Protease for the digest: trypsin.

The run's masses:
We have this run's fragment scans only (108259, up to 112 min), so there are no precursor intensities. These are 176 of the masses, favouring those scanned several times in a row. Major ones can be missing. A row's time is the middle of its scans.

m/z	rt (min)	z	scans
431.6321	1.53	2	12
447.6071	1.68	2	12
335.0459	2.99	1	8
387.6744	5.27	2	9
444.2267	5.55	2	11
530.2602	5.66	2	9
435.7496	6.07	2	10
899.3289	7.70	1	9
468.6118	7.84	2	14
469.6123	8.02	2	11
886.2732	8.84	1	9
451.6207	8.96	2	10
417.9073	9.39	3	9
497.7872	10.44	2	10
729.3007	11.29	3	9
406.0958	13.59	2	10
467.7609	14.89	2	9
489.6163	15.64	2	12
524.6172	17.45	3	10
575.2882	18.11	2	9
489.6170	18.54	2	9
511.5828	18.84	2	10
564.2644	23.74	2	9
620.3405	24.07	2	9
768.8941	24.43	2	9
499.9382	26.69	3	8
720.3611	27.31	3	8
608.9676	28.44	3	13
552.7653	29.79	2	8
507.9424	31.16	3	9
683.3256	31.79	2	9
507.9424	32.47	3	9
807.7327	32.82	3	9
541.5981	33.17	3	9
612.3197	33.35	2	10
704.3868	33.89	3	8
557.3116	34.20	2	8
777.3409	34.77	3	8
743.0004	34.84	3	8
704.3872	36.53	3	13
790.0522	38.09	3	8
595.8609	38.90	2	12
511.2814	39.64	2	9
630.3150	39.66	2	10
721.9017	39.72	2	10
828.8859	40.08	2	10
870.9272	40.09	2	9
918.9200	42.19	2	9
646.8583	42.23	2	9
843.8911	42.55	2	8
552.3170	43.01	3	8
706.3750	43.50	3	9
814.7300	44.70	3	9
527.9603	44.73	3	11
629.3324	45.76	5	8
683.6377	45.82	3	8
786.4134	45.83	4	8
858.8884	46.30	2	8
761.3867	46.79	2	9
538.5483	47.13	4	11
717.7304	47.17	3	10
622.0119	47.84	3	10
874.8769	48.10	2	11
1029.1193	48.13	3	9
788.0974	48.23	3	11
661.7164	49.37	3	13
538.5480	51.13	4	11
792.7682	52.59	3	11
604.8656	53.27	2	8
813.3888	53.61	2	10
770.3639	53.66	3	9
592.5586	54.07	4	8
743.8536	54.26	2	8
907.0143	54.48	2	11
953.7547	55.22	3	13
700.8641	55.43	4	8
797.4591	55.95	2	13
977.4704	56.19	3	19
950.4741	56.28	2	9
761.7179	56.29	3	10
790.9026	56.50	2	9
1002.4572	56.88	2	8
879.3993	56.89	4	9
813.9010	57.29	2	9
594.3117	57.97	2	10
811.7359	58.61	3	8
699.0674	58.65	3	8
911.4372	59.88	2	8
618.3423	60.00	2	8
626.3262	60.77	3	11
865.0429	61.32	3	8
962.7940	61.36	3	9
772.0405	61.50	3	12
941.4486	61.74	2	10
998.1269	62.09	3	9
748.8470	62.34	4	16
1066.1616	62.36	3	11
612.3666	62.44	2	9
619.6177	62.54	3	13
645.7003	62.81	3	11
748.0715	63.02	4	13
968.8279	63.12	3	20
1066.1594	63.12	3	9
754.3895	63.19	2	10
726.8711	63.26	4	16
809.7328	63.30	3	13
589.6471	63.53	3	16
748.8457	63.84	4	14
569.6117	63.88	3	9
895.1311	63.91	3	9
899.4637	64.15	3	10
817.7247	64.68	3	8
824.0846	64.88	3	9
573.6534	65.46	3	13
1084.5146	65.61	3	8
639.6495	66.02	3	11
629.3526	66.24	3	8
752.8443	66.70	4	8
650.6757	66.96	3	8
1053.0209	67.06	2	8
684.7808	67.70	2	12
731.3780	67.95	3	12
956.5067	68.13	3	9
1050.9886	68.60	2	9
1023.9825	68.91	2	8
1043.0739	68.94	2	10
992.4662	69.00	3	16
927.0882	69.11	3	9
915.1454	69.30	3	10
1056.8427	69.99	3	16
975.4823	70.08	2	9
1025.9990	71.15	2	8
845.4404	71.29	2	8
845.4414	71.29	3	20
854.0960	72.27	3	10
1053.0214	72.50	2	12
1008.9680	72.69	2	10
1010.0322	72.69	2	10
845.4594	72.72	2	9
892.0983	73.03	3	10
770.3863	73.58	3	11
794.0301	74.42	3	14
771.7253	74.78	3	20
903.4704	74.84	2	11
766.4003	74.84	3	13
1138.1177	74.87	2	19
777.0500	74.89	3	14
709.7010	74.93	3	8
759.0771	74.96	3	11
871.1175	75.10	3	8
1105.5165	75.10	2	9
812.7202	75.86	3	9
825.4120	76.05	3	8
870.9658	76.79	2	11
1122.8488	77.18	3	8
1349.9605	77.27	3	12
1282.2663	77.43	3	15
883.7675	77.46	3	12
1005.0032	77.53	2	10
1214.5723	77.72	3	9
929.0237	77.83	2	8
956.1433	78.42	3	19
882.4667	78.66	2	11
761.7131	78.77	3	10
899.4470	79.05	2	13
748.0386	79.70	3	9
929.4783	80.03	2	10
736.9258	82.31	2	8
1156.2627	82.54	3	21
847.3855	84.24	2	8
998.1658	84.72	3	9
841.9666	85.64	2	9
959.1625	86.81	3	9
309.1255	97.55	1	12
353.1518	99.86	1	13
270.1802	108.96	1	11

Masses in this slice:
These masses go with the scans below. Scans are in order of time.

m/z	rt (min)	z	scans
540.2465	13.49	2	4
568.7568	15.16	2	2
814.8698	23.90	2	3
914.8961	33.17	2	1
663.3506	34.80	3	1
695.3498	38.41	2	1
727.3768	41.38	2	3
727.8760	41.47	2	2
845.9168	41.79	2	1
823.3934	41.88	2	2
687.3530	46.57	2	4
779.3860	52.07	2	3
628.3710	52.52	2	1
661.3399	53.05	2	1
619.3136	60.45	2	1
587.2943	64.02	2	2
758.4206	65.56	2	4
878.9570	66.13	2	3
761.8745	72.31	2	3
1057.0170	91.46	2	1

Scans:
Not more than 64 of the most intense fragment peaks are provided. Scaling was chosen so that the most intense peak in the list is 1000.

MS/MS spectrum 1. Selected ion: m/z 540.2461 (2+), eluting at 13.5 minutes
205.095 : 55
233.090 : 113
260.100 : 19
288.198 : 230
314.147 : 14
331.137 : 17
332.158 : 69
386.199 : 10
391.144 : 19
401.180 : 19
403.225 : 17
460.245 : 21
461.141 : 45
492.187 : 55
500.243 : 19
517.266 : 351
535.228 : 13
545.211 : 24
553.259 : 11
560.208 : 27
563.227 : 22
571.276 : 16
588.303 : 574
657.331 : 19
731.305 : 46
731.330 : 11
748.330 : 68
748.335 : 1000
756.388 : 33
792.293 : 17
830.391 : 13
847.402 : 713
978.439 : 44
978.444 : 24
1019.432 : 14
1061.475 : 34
Peak labels: {"y2 +IR": 288.198, "y3 +D": 403.225, "y4 +G": 460.245, "y5 +G": 517.266, "y6 +A": 588.303, "y7 +C[+57.0215]": 748.335, "y8 +V": 847.402, "y9 +M": 978.444, "b2 +TM": 233.090, "b3 +V": 332.158, "b4 +C[+57.0215]": 492.187, "b5 +A": 563.227, "b8 +GGD": 792.293, "y3-NH3": 386.199, "y5-NH3": 500.243, "y6-NH3": 571.276, "y7-NH3": 731.305, "b3-H2O": 314.147, "b5-H2O": 545.211, "a2": 205.095, "a5": 535.228, "internal-VC[+57.0215]A": 331.137, "internal-MVC[+57.0215]": 391.144}
Possible peptides:
#1 TMVC[+57.0215]AGGDIR, very high, 99%

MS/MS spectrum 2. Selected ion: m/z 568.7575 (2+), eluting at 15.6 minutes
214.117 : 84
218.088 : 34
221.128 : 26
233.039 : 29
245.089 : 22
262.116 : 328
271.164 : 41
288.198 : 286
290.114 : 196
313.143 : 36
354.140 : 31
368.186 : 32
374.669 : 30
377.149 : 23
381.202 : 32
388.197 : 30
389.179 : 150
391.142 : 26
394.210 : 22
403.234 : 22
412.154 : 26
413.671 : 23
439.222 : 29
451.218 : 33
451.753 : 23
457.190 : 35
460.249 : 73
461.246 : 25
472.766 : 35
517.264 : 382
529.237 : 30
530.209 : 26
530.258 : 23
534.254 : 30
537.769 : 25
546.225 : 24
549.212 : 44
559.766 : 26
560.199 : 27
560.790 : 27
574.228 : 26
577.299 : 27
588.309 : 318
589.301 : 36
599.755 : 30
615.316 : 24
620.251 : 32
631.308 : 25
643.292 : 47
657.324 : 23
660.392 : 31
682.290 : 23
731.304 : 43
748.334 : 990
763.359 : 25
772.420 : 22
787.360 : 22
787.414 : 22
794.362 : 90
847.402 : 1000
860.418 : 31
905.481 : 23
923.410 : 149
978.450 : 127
Relative to scan 1, this peptide measures about 57.02 Da heavier. The peaks in common include scan 1's y2, y3, y4, y5, y6, y7, y8 and y9. Shifted by that mass: scan 1's b2 to 290.114, b3 to 389.179, b4 to 549.212, b5 to 620.251.
Peak labels: {"y2 +IR": 288.198, "y3 +D": 403.234, "y4 +G": 460.249, "y5 +G": 517.264, "y6 +A": 588.309, "y7 +C[+57.0215]": 748.334, "y7++": 374.669, "y8 +V": 847.402, "y9 +M": 978.450, "b2 +[+57.0215]-TM": 290.114, "b3 +V": 389.179, "b4 +C[+57.0215]": 549.212, "b5 +A": 620.251, "y7-NH3": 731.304, "a2": 262.116, "p-H2O++": 559.766, "internal-MVC[+57.0215]": 391.142}
Possible peptides:
#1 [+57.0215]-TMVC[+57.0215]AGGDIR, high, 85%
#2 none of these, very low, 15%

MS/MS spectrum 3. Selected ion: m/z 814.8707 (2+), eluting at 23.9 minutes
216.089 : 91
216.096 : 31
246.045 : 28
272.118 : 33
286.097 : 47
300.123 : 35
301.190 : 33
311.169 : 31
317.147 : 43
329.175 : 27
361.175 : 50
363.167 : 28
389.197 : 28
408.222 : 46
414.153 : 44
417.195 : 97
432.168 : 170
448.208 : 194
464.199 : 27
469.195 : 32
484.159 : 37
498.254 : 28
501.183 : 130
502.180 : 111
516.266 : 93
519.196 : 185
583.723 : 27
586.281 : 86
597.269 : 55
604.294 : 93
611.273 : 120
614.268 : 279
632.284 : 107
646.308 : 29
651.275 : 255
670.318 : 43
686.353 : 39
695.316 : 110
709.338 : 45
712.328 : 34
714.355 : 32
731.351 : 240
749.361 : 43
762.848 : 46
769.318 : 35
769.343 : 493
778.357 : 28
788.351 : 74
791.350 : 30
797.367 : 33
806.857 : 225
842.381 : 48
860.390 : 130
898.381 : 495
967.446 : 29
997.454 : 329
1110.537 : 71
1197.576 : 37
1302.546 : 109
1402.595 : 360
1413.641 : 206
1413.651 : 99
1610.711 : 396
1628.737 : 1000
Peak labels: {"y3 +GER": 361.175, "y4 +S": 448.208, "y5 +Y": 611.273, "y6 +T": 712.328, "y7 +G": 769.343, "y8 +E": 898.381, "y9 +V": 997.454, "y10 +L": 1110.537, "y11 +S": 1197.576, "y13 +TD": 1413.651, "b2 +SQ": 216.096, "b3 +T": 317.147, "b4 +D": 432.168, "b5 +S": 519.196, "b6 +L": 632.284, "b7 +V": 731.351, "b8 +E": 860.390, "y14-NH3++": 762.848, "b3-NH3": 300.123, "b4-H2O": 414.153, "b5-H2O": 501.183, "b5-NH3": 502.180, "b6-H2O": 614.268, "b8-H2O": 842.381, "p": 1628.737, "internal-TDSL": 417.195}
Possible peptides:
#1 SQTDSLVEGTYSGER, very high, 99%

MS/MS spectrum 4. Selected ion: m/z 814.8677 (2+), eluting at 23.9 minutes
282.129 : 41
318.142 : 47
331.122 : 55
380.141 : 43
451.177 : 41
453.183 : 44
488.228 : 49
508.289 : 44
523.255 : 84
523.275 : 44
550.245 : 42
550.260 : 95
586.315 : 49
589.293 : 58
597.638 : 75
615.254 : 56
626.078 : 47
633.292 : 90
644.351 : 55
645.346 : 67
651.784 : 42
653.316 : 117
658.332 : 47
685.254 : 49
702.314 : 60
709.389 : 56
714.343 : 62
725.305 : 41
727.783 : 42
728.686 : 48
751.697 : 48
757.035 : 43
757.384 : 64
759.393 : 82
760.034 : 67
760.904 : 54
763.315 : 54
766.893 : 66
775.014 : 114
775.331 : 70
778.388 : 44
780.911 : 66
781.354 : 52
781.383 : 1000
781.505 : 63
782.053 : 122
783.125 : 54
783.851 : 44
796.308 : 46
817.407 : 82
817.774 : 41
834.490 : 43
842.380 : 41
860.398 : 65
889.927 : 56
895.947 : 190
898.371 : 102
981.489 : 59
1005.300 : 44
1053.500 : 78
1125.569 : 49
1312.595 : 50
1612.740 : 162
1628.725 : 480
Peak labels: {"y12": 1312.595, "b8": 860.398, "b6-NH3": 615.254, "b7-NH3": 714.343, "b8-H2O": 842.380}
Possible peptides:
#1 SQTDSLVEGTYSGER, low, 60%
#2 none of these, low, 40%

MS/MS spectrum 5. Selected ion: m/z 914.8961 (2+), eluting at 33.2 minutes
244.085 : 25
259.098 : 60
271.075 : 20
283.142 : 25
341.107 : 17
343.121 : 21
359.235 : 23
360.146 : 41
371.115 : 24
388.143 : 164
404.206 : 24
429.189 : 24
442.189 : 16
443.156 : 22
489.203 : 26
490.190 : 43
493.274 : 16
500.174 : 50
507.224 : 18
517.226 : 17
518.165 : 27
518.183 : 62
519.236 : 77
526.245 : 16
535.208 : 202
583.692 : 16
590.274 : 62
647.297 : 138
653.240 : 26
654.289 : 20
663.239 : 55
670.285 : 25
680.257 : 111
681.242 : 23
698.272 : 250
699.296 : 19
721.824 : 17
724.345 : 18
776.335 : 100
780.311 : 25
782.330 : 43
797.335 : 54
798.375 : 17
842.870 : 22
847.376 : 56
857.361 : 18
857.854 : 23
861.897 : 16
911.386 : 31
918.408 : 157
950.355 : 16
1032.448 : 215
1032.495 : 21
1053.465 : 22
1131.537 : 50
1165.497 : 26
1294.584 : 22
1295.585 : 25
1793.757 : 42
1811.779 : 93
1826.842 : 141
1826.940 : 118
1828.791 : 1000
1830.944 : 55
Peak labels: {"y4": 404.206, "y5 +D": 519.236, "y6 +A": 590.274, "y7 +G": 647.297, "y8 +E": 776.335, "y9 +A": 847.376, "y10 +A": 918.408, "y11 +N": 1032.448, "y12 +V": 1131.537, "y13 +Y": 1294.584, "y16++ +NEF": 842.870, "b3 +SGN": 259.098, "b4 +E": 388.143, "b5 +F": 535.208, "b6 +Y": 698.272, "b7 +V": 797.335, "b8 +N": 911.386, "b10 +AA": 1053.465, "b4-NH3": 371.115, "b5-NH3": 518.183, "b6-H2O": 680.257, "b6-NH3": 681.242, "b7-NH3": 780.311, "a4": 360.146, "p": 1828.791, "y13 M+1": 1295.585}
Possible peptides:
#1 SGNEFYVNAAEGADADAK, very high, 99%

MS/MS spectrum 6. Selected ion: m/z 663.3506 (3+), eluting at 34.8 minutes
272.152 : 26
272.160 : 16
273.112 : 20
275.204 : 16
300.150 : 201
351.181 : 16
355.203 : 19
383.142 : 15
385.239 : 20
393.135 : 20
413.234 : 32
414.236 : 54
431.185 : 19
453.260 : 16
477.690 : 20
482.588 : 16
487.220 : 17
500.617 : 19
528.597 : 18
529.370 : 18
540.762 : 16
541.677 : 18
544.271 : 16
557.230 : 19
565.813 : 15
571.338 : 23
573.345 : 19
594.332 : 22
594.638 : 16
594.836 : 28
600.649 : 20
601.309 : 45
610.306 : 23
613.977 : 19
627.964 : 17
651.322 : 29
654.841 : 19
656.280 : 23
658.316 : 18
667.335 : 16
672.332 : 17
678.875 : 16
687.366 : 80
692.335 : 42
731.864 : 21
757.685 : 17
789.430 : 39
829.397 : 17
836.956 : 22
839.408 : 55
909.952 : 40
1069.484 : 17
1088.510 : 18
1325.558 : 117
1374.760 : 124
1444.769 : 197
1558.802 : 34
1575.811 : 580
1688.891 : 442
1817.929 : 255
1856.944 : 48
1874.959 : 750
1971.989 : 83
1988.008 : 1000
Peak labels: {"y2 +KK": 275.204, "y7": 789.430, "y10++ +REI": 594.332, "y12++ +AD": 687.366, "y13 +A": 1444.769, "y14 +M": 1575.811, "y15 +I": 1688.891, "y16 +E": 1817.929, "y17 +G": 1874.959, "b3 +IGE": 300.150, "b4 +I": 413.234, "b5 +M": 544.271, "y14-NH3": 1558.802, "y17-H2O": 1856.944, "b10-NH3": 1069.484, "a3": 272.160, "a4": 385.239, "y10++ M+1": 594.836}
Possible peptides:
#1 IGEIMAADREITLNEGKK, high, 90%

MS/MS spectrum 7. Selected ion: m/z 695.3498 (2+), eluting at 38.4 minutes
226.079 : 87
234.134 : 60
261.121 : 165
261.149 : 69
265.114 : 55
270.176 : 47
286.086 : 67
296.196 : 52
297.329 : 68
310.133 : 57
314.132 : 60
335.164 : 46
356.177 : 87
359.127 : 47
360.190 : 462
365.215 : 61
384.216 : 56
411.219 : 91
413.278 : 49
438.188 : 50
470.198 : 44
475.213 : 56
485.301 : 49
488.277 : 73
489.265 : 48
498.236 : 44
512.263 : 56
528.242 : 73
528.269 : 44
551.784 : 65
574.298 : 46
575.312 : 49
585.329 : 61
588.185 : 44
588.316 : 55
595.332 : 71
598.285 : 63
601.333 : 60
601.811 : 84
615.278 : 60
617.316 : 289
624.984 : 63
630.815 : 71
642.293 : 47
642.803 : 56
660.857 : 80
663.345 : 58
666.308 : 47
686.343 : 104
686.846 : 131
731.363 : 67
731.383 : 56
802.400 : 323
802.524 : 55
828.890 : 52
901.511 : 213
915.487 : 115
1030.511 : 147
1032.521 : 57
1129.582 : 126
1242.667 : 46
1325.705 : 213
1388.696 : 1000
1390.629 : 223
Peak labels: {"y2 +NK": 261.149, "y5 +GGL": 488.277, "y6 +E": 617.316, "y7 +N": 731.363, "y8 +A": 802.400, "y9 +L": 915.487, "y10 +D": 1030.511, "y11 +V": 1129.582, "y12 +L": 1242.667, "b2 +M[+15.9949]L": 261.121, "b3 +V": 360.190, "b4 +D": 475.213, "b5 +L": 588.316, "b3-CH4SO": 296.196, "b4-CH4SO": 411.219, "p-H2O++": 686.343, "p-NH3++": 686.846}
Possible peptides:
#1 M[+15.9949]LVDLANEGGLNK, very high, 99%

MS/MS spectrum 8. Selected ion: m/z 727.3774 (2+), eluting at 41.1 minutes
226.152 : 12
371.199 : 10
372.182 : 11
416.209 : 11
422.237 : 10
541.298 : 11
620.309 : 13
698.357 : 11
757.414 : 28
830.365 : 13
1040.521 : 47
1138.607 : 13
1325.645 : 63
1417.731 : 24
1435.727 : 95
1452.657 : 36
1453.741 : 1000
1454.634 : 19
Peak labels: {"y4": 422.237, "y9": 1040.521, "y12 +PST": 1325.645, "b2 +KP": 226.152, "p": 1453.741}
Possible peptides:
#1 KPSTPITC[+57.0215]FFGAK, high, 90%

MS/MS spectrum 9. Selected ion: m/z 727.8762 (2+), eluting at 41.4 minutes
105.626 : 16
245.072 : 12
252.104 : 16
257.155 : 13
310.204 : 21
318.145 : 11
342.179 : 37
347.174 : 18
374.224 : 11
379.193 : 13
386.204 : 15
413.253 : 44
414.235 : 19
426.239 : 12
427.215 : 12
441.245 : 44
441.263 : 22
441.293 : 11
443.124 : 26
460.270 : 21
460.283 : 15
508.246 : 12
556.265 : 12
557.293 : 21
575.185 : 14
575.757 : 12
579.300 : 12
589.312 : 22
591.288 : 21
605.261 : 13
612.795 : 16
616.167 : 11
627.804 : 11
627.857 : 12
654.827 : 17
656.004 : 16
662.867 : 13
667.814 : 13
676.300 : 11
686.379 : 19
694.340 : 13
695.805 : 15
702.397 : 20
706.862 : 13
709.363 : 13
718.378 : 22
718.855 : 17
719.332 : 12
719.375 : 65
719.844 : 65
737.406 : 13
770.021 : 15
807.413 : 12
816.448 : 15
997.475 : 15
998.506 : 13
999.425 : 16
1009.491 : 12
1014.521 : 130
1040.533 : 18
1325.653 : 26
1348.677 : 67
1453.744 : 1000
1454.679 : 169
Peak labels: no assignments
Possible peptides: no confident match

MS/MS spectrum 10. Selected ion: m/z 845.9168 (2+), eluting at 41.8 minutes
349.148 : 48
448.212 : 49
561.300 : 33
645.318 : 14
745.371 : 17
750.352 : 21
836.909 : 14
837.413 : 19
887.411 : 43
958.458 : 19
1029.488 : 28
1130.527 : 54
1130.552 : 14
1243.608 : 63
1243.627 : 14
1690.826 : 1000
Peak labels: {"y6": 750.352, "y7 +H": 887.411, "y8 +A": 958.458, "y9 +A": 1029.488, "y10 +T": 1130.527, "y11 +L": 1243.627, "y13++ +FV": 745.371, "b3 +SNF": 349.148, "b4 +V": 448.212, "b5 +L": 561.300, "b6-NH3": 645.318, "p-H2O++": 836.909, "p-NH3++": 837.413, "p": 1690.826}
Possible peptides:
#1 SNFVLTAAHC[+57.0215]ISNTR, very high, 99%

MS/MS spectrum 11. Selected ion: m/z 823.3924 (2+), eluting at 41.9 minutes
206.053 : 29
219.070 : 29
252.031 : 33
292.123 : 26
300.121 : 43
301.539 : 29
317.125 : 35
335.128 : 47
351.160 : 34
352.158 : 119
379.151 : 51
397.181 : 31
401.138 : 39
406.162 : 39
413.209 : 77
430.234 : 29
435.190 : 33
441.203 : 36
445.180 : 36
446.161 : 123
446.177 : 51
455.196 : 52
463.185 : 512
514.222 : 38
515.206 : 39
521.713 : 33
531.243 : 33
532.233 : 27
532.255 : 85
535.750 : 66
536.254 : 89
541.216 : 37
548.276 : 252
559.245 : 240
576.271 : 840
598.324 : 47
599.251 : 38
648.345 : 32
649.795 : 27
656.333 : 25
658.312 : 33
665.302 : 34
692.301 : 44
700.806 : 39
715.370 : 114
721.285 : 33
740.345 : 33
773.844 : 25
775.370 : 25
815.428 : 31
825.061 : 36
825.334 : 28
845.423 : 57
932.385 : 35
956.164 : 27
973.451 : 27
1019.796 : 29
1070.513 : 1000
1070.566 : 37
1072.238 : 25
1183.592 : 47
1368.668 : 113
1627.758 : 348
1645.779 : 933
Peak labels: {"y3 +WPK": 430.234, "y6 +PTS": 715.370, "y8 +EE": 973.451, "y9 +P": 1070.513, "y9++": 535.750, "y10 +I": 1183.592, "y11++ +Q": 656.333, "y12 +G": 1368.668, "b3 +YNG": 335.128, "b4 +Q": 463.185, "b5 +I": 576.271, "y3-NH3": 413.209, "b3-H2O": 317.125, "b4-H2O": 445.180, "b4-NH3": 446.161, "b5-NH3": 559.245, "a5": 548.276, "p": 1645.779}
Possible peptides:
#1 YNGQIPEEPTSWPK, high, 90%

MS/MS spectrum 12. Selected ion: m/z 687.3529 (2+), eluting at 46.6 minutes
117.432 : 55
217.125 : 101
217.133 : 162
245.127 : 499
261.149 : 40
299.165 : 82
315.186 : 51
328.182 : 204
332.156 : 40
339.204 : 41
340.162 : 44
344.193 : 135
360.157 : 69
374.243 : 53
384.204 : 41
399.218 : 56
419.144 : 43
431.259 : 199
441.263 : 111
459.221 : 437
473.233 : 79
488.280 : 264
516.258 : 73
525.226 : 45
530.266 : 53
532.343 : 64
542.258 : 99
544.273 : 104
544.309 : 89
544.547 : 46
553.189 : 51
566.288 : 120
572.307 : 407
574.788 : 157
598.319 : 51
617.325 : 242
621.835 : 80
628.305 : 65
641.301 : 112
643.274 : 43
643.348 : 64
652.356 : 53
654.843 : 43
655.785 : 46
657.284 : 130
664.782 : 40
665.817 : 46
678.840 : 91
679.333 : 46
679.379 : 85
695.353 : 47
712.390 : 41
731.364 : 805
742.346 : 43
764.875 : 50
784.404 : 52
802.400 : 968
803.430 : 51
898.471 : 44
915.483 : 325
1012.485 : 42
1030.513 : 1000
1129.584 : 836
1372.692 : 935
Relative to scan 7, this peptide measures about 15.99 Da lighter. Recurring here: that scan's y5, y6, y7, y8, y9, y10 and y11. Shifted by that mass: scan 7's b2 to 245.127, b3 to 344.193, b4 to 459.221.
Peak labels: {"y3 +LNK": 374.243, "y4 +G": 431.259, "y5 +G": 488.280, "y6 +E": 617.325, "y7 +N": 731.364, "y8 +A": 802.400, "y9 +L": 915.483, "y10 +D": 1030.513, "y11 +V": 1129.584, "y12++ +L": 621.835, "b2 +ML": 245.127, "b3 +V": 344.193, "b4 +D": 459.221, "b5 +L": 572.307, "b6 +A": 643.348, "y8-H2O": 784.404, "y9-NH3": 898.471, "y10-H2O": 1012.485, "a2": 217.133, "p-NH3++": 678.840, "internal-LVD": 328.182}
Possible peptides:
#1 MLVDLANEGGLNK, very high, 99%

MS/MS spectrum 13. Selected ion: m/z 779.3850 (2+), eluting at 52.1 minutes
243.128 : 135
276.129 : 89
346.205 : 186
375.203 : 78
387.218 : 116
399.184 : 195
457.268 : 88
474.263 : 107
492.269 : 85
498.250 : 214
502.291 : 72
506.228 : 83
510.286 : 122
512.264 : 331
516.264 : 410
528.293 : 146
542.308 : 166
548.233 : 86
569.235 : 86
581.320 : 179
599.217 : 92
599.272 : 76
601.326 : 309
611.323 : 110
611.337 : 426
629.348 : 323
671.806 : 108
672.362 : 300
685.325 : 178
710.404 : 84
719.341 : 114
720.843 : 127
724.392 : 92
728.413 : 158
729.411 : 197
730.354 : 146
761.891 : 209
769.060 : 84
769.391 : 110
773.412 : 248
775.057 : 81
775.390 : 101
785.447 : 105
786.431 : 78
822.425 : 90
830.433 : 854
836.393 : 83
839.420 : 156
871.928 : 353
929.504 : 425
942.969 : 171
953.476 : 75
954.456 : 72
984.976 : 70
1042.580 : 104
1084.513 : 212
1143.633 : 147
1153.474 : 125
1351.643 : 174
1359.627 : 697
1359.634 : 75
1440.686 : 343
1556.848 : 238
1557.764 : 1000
Peak labels: {"y7": 724.392, "y8 +D": 839.420, "y9 +N": 953.476, "y10 +M": 1084.513, "y12 +FQ": 1359.634, "b3 +VVF": 346.205, "b4 +Q": 474.263, "b6 +MN": 719.341, "b12++": 685.325, "b13 +A": 1440.686, "b13++": 720.843, "y12-NH3++": 671.806, "b12-H2O": 1351.643, "p": 1557.764}
Possible peptides:
#1 VVFQMNDTHPTVAV, high, 90%

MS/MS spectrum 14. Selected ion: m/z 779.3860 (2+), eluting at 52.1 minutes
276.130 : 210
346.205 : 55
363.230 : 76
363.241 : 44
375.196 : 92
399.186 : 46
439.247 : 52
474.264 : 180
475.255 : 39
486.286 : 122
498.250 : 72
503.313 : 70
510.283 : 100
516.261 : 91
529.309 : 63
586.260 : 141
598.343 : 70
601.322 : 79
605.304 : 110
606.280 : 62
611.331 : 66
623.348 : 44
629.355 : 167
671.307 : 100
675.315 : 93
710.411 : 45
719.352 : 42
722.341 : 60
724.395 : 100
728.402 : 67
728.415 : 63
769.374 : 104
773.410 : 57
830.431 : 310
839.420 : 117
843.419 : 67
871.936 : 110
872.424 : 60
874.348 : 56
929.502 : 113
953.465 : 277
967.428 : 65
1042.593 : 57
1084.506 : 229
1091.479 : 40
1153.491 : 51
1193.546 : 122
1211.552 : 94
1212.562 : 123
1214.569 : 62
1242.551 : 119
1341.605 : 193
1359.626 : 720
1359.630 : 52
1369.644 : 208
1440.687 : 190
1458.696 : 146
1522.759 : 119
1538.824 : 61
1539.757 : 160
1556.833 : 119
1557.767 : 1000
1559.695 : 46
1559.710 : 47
Same precursor as scan 13 and at about the same time. Shared peaks include scan 13's b4, b6, b13, y7, y8, y9, y10 and y12.
Peak labels: {"y5": 486.286, "y6 +H": 623.348, "y7 +T": 724.395, "y8 +D": 839.420, "y9 +N": 953.465, "y10 +M": 1084.506, "y11 +Q": 1212.562, "y12 +F": 1359.630, "y13 +V": 1458.696, "b4": 474.264, "b5 +M": 605.304, "b6 +N": 719.352, "b12": 1369.644, "b13 +A": 1440.687, "y12-H2O++": 671.307, "p": 1557.767}
Possible peptides:
#1 VVFQMNDTHPTVAV, very high, 99%

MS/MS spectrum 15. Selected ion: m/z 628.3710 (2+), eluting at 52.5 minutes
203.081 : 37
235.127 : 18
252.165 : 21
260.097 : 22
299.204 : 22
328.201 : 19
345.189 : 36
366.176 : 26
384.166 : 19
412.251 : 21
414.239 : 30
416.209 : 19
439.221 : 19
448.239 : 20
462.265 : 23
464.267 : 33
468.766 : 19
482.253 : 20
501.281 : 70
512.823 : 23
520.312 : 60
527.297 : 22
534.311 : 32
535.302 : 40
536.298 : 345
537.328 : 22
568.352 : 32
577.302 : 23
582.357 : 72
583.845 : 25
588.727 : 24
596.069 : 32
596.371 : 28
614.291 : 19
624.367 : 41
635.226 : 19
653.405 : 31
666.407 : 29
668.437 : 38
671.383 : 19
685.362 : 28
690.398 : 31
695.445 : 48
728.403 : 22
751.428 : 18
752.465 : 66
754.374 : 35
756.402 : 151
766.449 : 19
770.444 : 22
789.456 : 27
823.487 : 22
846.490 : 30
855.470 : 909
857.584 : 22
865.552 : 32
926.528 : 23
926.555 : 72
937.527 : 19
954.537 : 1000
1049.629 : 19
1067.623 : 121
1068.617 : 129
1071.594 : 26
Peak labels: {"b2 +MA": 203.081, "b5 +GLK": 501.281, "b7 +PS": 685.362, "b8 +A": 756.402, "b9 +V": 855.470, "b10 +V": 954.537, "b11 +I": 1067.623, "b11++": 534.311, "b12++ +V": 583.845, "y9-H2O": 865.552, "b10-NH3": 937.527, "b10-H2O++": 468.766, "a8": 728.403, "internal-GLK": 299.204}
Possible peptides:
#1 MAGLKPSAVVIVA, very high, 99%

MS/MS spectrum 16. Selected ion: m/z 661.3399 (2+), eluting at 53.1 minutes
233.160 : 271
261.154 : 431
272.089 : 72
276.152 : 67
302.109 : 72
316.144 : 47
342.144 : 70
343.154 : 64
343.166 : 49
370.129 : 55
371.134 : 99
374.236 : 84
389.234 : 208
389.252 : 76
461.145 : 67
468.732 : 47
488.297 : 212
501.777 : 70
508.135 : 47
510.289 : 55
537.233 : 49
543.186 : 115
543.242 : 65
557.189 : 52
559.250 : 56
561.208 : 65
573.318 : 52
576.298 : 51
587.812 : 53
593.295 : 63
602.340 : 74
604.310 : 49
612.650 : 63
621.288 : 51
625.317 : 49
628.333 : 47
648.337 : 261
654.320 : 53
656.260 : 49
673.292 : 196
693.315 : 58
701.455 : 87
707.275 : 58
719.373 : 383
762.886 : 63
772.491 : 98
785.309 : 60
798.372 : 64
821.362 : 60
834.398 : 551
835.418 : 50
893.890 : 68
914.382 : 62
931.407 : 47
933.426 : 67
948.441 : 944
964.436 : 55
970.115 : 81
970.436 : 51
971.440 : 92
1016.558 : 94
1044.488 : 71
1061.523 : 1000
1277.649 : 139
Peak labels: {"y2 +EK": 276.152, "y3 +L": 389.234, "y5 +C[+57.0215]V": 648.337, "y6 +A": 719.373, "y8 +ND": 948.441, "y9 +I": 1061.523, "y10++ +L": 587.812, "b7": 834.398, "y8-NH3": 931.407, "y9-NH3": 1044.488, "internal-NDAC[+57.0215]": 461.145}
Possible peptides:
#1 FLINDAC[+57.0215]VLEK, very high, 99%

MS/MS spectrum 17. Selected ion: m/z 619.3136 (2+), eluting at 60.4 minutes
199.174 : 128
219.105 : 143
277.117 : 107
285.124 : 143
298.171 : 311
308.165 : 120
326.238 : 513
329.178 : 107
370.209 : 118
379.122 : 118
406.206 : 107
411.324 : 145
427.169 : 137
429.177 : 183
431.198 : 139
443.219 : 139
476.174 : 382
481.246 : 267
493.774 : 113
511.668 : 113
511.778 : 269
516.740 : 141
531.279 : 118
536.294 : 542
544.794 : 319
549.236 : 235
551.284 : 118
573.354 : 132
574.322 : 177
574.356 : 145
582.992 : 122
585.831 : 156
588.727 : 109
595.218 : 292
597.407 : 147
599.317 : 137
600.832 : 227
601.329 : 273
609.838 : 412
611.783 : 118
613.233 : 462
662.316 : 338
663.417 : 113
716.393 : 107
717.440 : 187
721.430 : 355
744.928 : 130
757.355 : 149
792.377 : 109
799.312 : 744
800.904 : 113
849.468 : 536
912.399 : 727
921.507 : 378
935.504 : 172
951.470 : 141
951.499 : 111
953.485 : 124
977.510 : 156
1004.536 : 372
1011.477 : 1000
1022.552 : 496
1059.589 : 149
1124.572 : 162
Peak labels: {"y3 +EAC[+57.0215]": 379.122, "y4 +P": 476.174, "y5 +H": 613.233, "y6 +W": 799.312, "y7 +L": 912.399, "y8 +V": 1011.477, "y9 +L": 1124.572, "b3 +LLV": 326.238, "b9": 1059.589, "y5-H2O": 595.218, "internal-VLWH": 536.294}
Possible peptides:
#1 LLVLWHPEAC[+57.0215], very high, 99%

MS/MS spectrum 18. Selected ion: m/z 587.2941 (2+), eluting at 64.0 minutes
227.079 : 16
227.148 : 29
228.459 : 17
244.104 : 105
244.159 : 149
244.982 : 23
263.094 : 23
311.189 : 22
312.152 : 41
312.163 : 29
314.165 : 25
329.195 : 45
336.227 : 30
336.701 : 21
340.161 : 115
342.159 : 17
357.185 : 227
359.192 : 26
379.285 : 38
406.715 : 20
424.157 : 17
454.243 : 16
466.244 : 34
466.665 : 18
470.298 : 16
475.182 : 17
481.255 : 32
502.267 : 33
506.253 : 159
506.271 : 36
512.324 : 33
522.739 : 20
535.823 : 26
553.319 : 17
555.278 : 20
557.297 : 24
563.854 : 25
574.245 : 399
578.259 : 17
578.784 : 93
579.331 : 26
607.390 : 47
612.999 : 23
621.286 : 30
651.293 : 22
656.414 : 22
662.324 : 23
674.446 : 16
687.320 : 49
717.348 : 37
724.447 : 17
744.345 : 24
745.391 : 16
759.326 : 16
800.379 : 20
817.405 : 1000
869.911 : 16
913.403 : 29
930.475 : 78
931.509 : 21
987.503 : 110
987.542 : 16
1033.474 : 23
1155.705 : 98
Peak labels: {"y2 +PK": 244.159, "y3 +D": 359.192, "y4 +F": 506.253, "y5 +D": 621.286, "y7 +PV": 817.405, "y8 +I": 930.475, "y9 +G": 987.503, "b2 +WG": 244.104, "b3 +I": 357.185, "b4 +P": 454.243, "b5 +V": 553.319, "y3-NH3": 342.159, "y7-NH3": 800.379, "a3": 329.195, "p-NH3++": 578.784, "internal-PVD": 312.152, "internal-DFDP": 475.182, "internal-PVDFD": 574.245}
Possible peptides:
#1 WGIPVDFDPK, very high, 99%

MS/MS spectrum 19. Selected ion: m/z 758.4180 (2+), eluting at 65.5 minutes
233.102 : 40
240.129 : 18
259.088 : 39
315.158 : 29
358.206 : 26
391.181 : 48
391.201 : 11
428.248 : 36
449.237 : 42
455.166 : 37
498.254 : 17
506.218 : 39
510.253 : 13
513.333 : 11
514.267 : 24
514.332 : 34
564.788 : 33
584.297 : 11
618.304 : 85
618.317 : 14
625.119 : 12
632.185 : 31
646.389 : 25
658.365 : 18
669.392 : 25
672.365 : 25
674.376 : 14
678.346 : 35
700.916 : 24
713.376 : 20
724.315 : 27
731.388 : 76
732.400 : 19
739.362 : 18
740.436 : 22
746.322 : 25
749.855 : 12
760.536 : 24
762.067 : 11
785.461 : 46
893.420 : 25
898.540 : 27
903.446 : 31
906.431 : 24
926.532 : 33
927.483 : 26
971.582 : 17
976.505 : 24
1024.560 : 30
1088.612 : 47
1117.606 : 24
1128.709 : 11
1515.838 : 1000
Peak labels: {"y3 +DEK": 391.181, "y5 +IN": 618.304, "y6 +L": 731.388, "y9 +IMI": 1088.612, "b4": 428.248, "b6 +IM": 672.365, "b7 +I": 785.461, "b8 +L": 898.540, "y6-H2O": 713.376, "p": 1515.838}
Possible peptides:
#1 KADIIMILINDEK, high, 90%

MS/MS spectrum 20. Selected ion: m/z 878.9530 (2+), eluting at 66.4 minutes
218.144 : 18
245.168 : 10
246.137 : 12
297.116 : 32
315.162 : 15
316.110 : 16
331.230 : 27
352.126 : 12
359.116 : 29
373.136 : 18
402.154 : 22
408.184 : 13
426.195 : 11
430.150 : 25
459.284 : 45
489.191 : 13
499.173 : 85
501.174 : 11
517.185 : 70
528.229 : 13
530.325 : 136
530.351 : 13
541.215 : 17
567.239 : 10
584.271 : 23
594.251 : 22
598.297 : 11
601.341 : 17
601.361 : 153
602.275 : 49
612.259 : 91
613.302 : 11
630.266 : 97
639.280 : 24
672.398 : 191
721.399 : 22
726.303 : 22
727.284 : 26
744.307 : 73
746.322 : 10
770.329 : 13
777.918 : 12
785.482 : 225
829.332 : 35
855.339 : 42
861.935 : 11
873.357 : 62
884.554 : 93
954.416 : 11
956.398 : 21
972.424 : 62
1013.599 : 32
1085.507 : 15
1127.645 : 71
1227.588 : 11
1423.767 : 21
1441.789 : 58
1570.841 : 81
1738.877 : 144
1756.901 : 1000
Peak labels: {"y2 +AK": 218.144, "y3 +L": 331.230, "y4 +Q": 459.284, "y5 +A": 530.325, "y6 +A": 601.361, "y7 +A": 672.398, "y8 +L": 785.482, "y9 +V": 884.554, "y10 +E": 1013.599, "y11 +N": 1127.645, "y15": 1441.789, "y15++": 721.399, "y16 +E": 1570.841, "b3 +ADE": 316.110, "b4 +G": 373.136, "b5 +G": 430.150, "b6 +S": 517.185, "b7 +L": 630.266, "b8 +N": 744.307, "b9 +E": 873.357, "b10 +V": 972.424, "b11 +L": 1085.507, "b13 +AA": 1227.588, "y15-H2O": 1423.767, "b6-H2O": 499.173, "b7-H2O": 612.259, "b8-H2O": 726.303, "b8-NH3": 727.284, "b9-H2O": 855.339, "b10-H2O": 954.416, "a6": 489.191, "a7": 602.275, "p": 1756.901, "internal-SLN": 315.162, "internal-DEGG": 359.116}
Possible peptides:
#1 ADEGGSLNEVLAAAQLAK, very high, 99%

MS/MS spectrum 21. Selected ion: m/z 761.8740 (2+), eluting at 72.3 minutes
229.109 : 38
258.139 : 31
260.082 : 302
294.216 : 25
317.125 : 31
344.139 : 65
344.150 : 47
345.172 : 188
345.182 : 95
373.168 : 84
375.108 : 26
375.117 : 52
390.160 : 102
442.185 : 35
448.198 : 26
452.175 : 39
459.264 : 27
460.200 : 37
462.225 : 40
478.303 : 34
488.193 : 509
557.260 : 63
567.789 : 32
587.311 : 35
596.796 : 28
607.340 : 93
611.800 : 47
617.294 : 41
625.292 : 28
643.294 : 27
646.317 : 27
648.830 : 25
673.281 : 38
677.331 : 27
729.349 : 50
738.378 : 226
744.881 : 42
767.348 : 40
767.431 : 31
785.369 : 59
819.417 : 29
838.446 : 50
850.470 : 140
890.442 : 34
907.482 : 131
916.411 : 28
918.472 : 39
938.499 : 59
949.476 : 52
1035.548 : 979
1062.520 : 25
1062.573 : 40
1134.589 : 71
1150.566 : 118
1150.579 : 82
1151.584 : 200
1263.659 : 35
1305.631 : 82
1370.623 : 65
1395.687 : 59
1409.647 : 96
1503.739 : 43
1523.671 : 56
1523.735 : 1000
Peak labels: {"y4": 478.303, "y5 +E": 607.340, "y6 +M": 738.378, "y8 +SI": 938.499, "y9 +P": 1035.548, "y10 +D": 1150.579, "y11 +I": 1263.659, "b4": 373.168, "b5 +D": 488.193, "b8 +PSI": 785.369, "b9 +M": 916.411, "b8-H2O": 767.348, "a4": 345.172, "a5": 460.200}
Possible peptides:
#1 SGDIDPSIMEFIAK, very high, 99%

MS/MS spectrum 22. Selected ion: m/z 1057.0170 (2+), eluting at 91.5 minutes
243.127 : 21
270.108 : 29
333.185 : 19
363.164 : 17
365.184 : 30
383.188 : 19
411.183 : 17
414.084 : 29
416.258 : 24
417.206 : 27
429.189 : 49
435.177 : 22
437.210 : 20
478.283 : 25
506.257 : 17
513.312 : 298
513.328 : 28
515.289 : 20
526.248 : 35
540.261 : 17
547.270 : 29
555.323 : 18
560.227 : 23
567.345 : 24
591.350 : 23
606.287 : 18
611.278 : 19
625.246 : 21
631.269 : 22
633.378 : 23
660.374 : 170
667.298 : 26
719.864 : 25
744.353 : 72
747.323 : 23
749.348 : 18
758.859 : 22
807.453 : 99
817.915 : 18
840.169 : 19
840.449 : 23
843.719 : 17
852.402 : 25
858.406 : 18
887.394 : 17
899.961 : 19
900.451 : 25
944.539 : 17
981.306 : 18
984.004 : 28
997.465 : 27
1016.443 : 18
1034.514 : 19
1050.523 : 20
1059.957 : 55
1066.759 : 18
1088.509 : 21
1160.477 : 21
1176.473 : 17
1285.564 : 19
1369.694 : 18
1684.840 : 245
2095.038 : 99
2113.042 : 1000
Peak labels: {"y3 +QIR": 416.258, "y4 +P": 513.312, "y5 +F": 660.374, "y6 +F": 807.453, "y11": 1369.694, "y14 +PFA": 1684.840, "b5": 526.248, "b7 +FA": 744.353, "b8 +N": 858.406, "y17-NH3++": 984.004, "b4-H2O": 411.183, "b11-NH3": 1176.473, "p": 2113.042}
Possible peptides:
#1 EGELPFANGDYLFFPQIR, high, 90%

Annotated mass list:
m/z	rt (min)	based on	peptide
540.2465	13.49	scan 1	TMVC[+57.0215]AGGDIR
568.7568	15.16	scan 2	[+57.0215]-TMVC[+57.0215]AGGDIR
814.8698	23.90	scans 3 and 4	SQTDSLVEGTYSGER
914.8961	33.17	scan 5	SGNEFYVNAAEGADADAK
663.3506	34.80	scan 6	IGEIMAADREITLNEGKK
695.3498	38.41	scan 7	M[+15.9949]LVDLANEGGLNK
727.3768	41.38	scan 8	KPSTPITC[+57.0215]FFGAK
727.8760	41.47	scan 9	unknown
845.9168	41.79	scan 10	SNFVLTAAHC[+57.0215]ISNTR
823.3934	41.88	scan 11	YNGQIPEEPTSWPK
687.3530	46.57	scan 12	MLVDLANEGGLNK
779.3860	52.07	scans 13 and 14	VVFQMNDTHPTVAV
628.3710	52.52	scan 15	MAGLKPSAVVIVA
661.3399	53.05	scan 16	FLINDAC[+57.0215]VLEK
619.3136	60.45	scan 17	LLVLWHPEAC[+57.0215]
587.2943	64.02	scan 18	WGIPVDFDPK
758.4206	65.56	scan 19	KADIIMILINDEK
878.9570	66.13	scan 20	ADEGGSLNEVLAAAQLAK
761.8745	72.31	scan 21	SGDIDPSIMEFIAK
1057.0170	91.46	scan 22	EGELPFANGDYLFFPQIR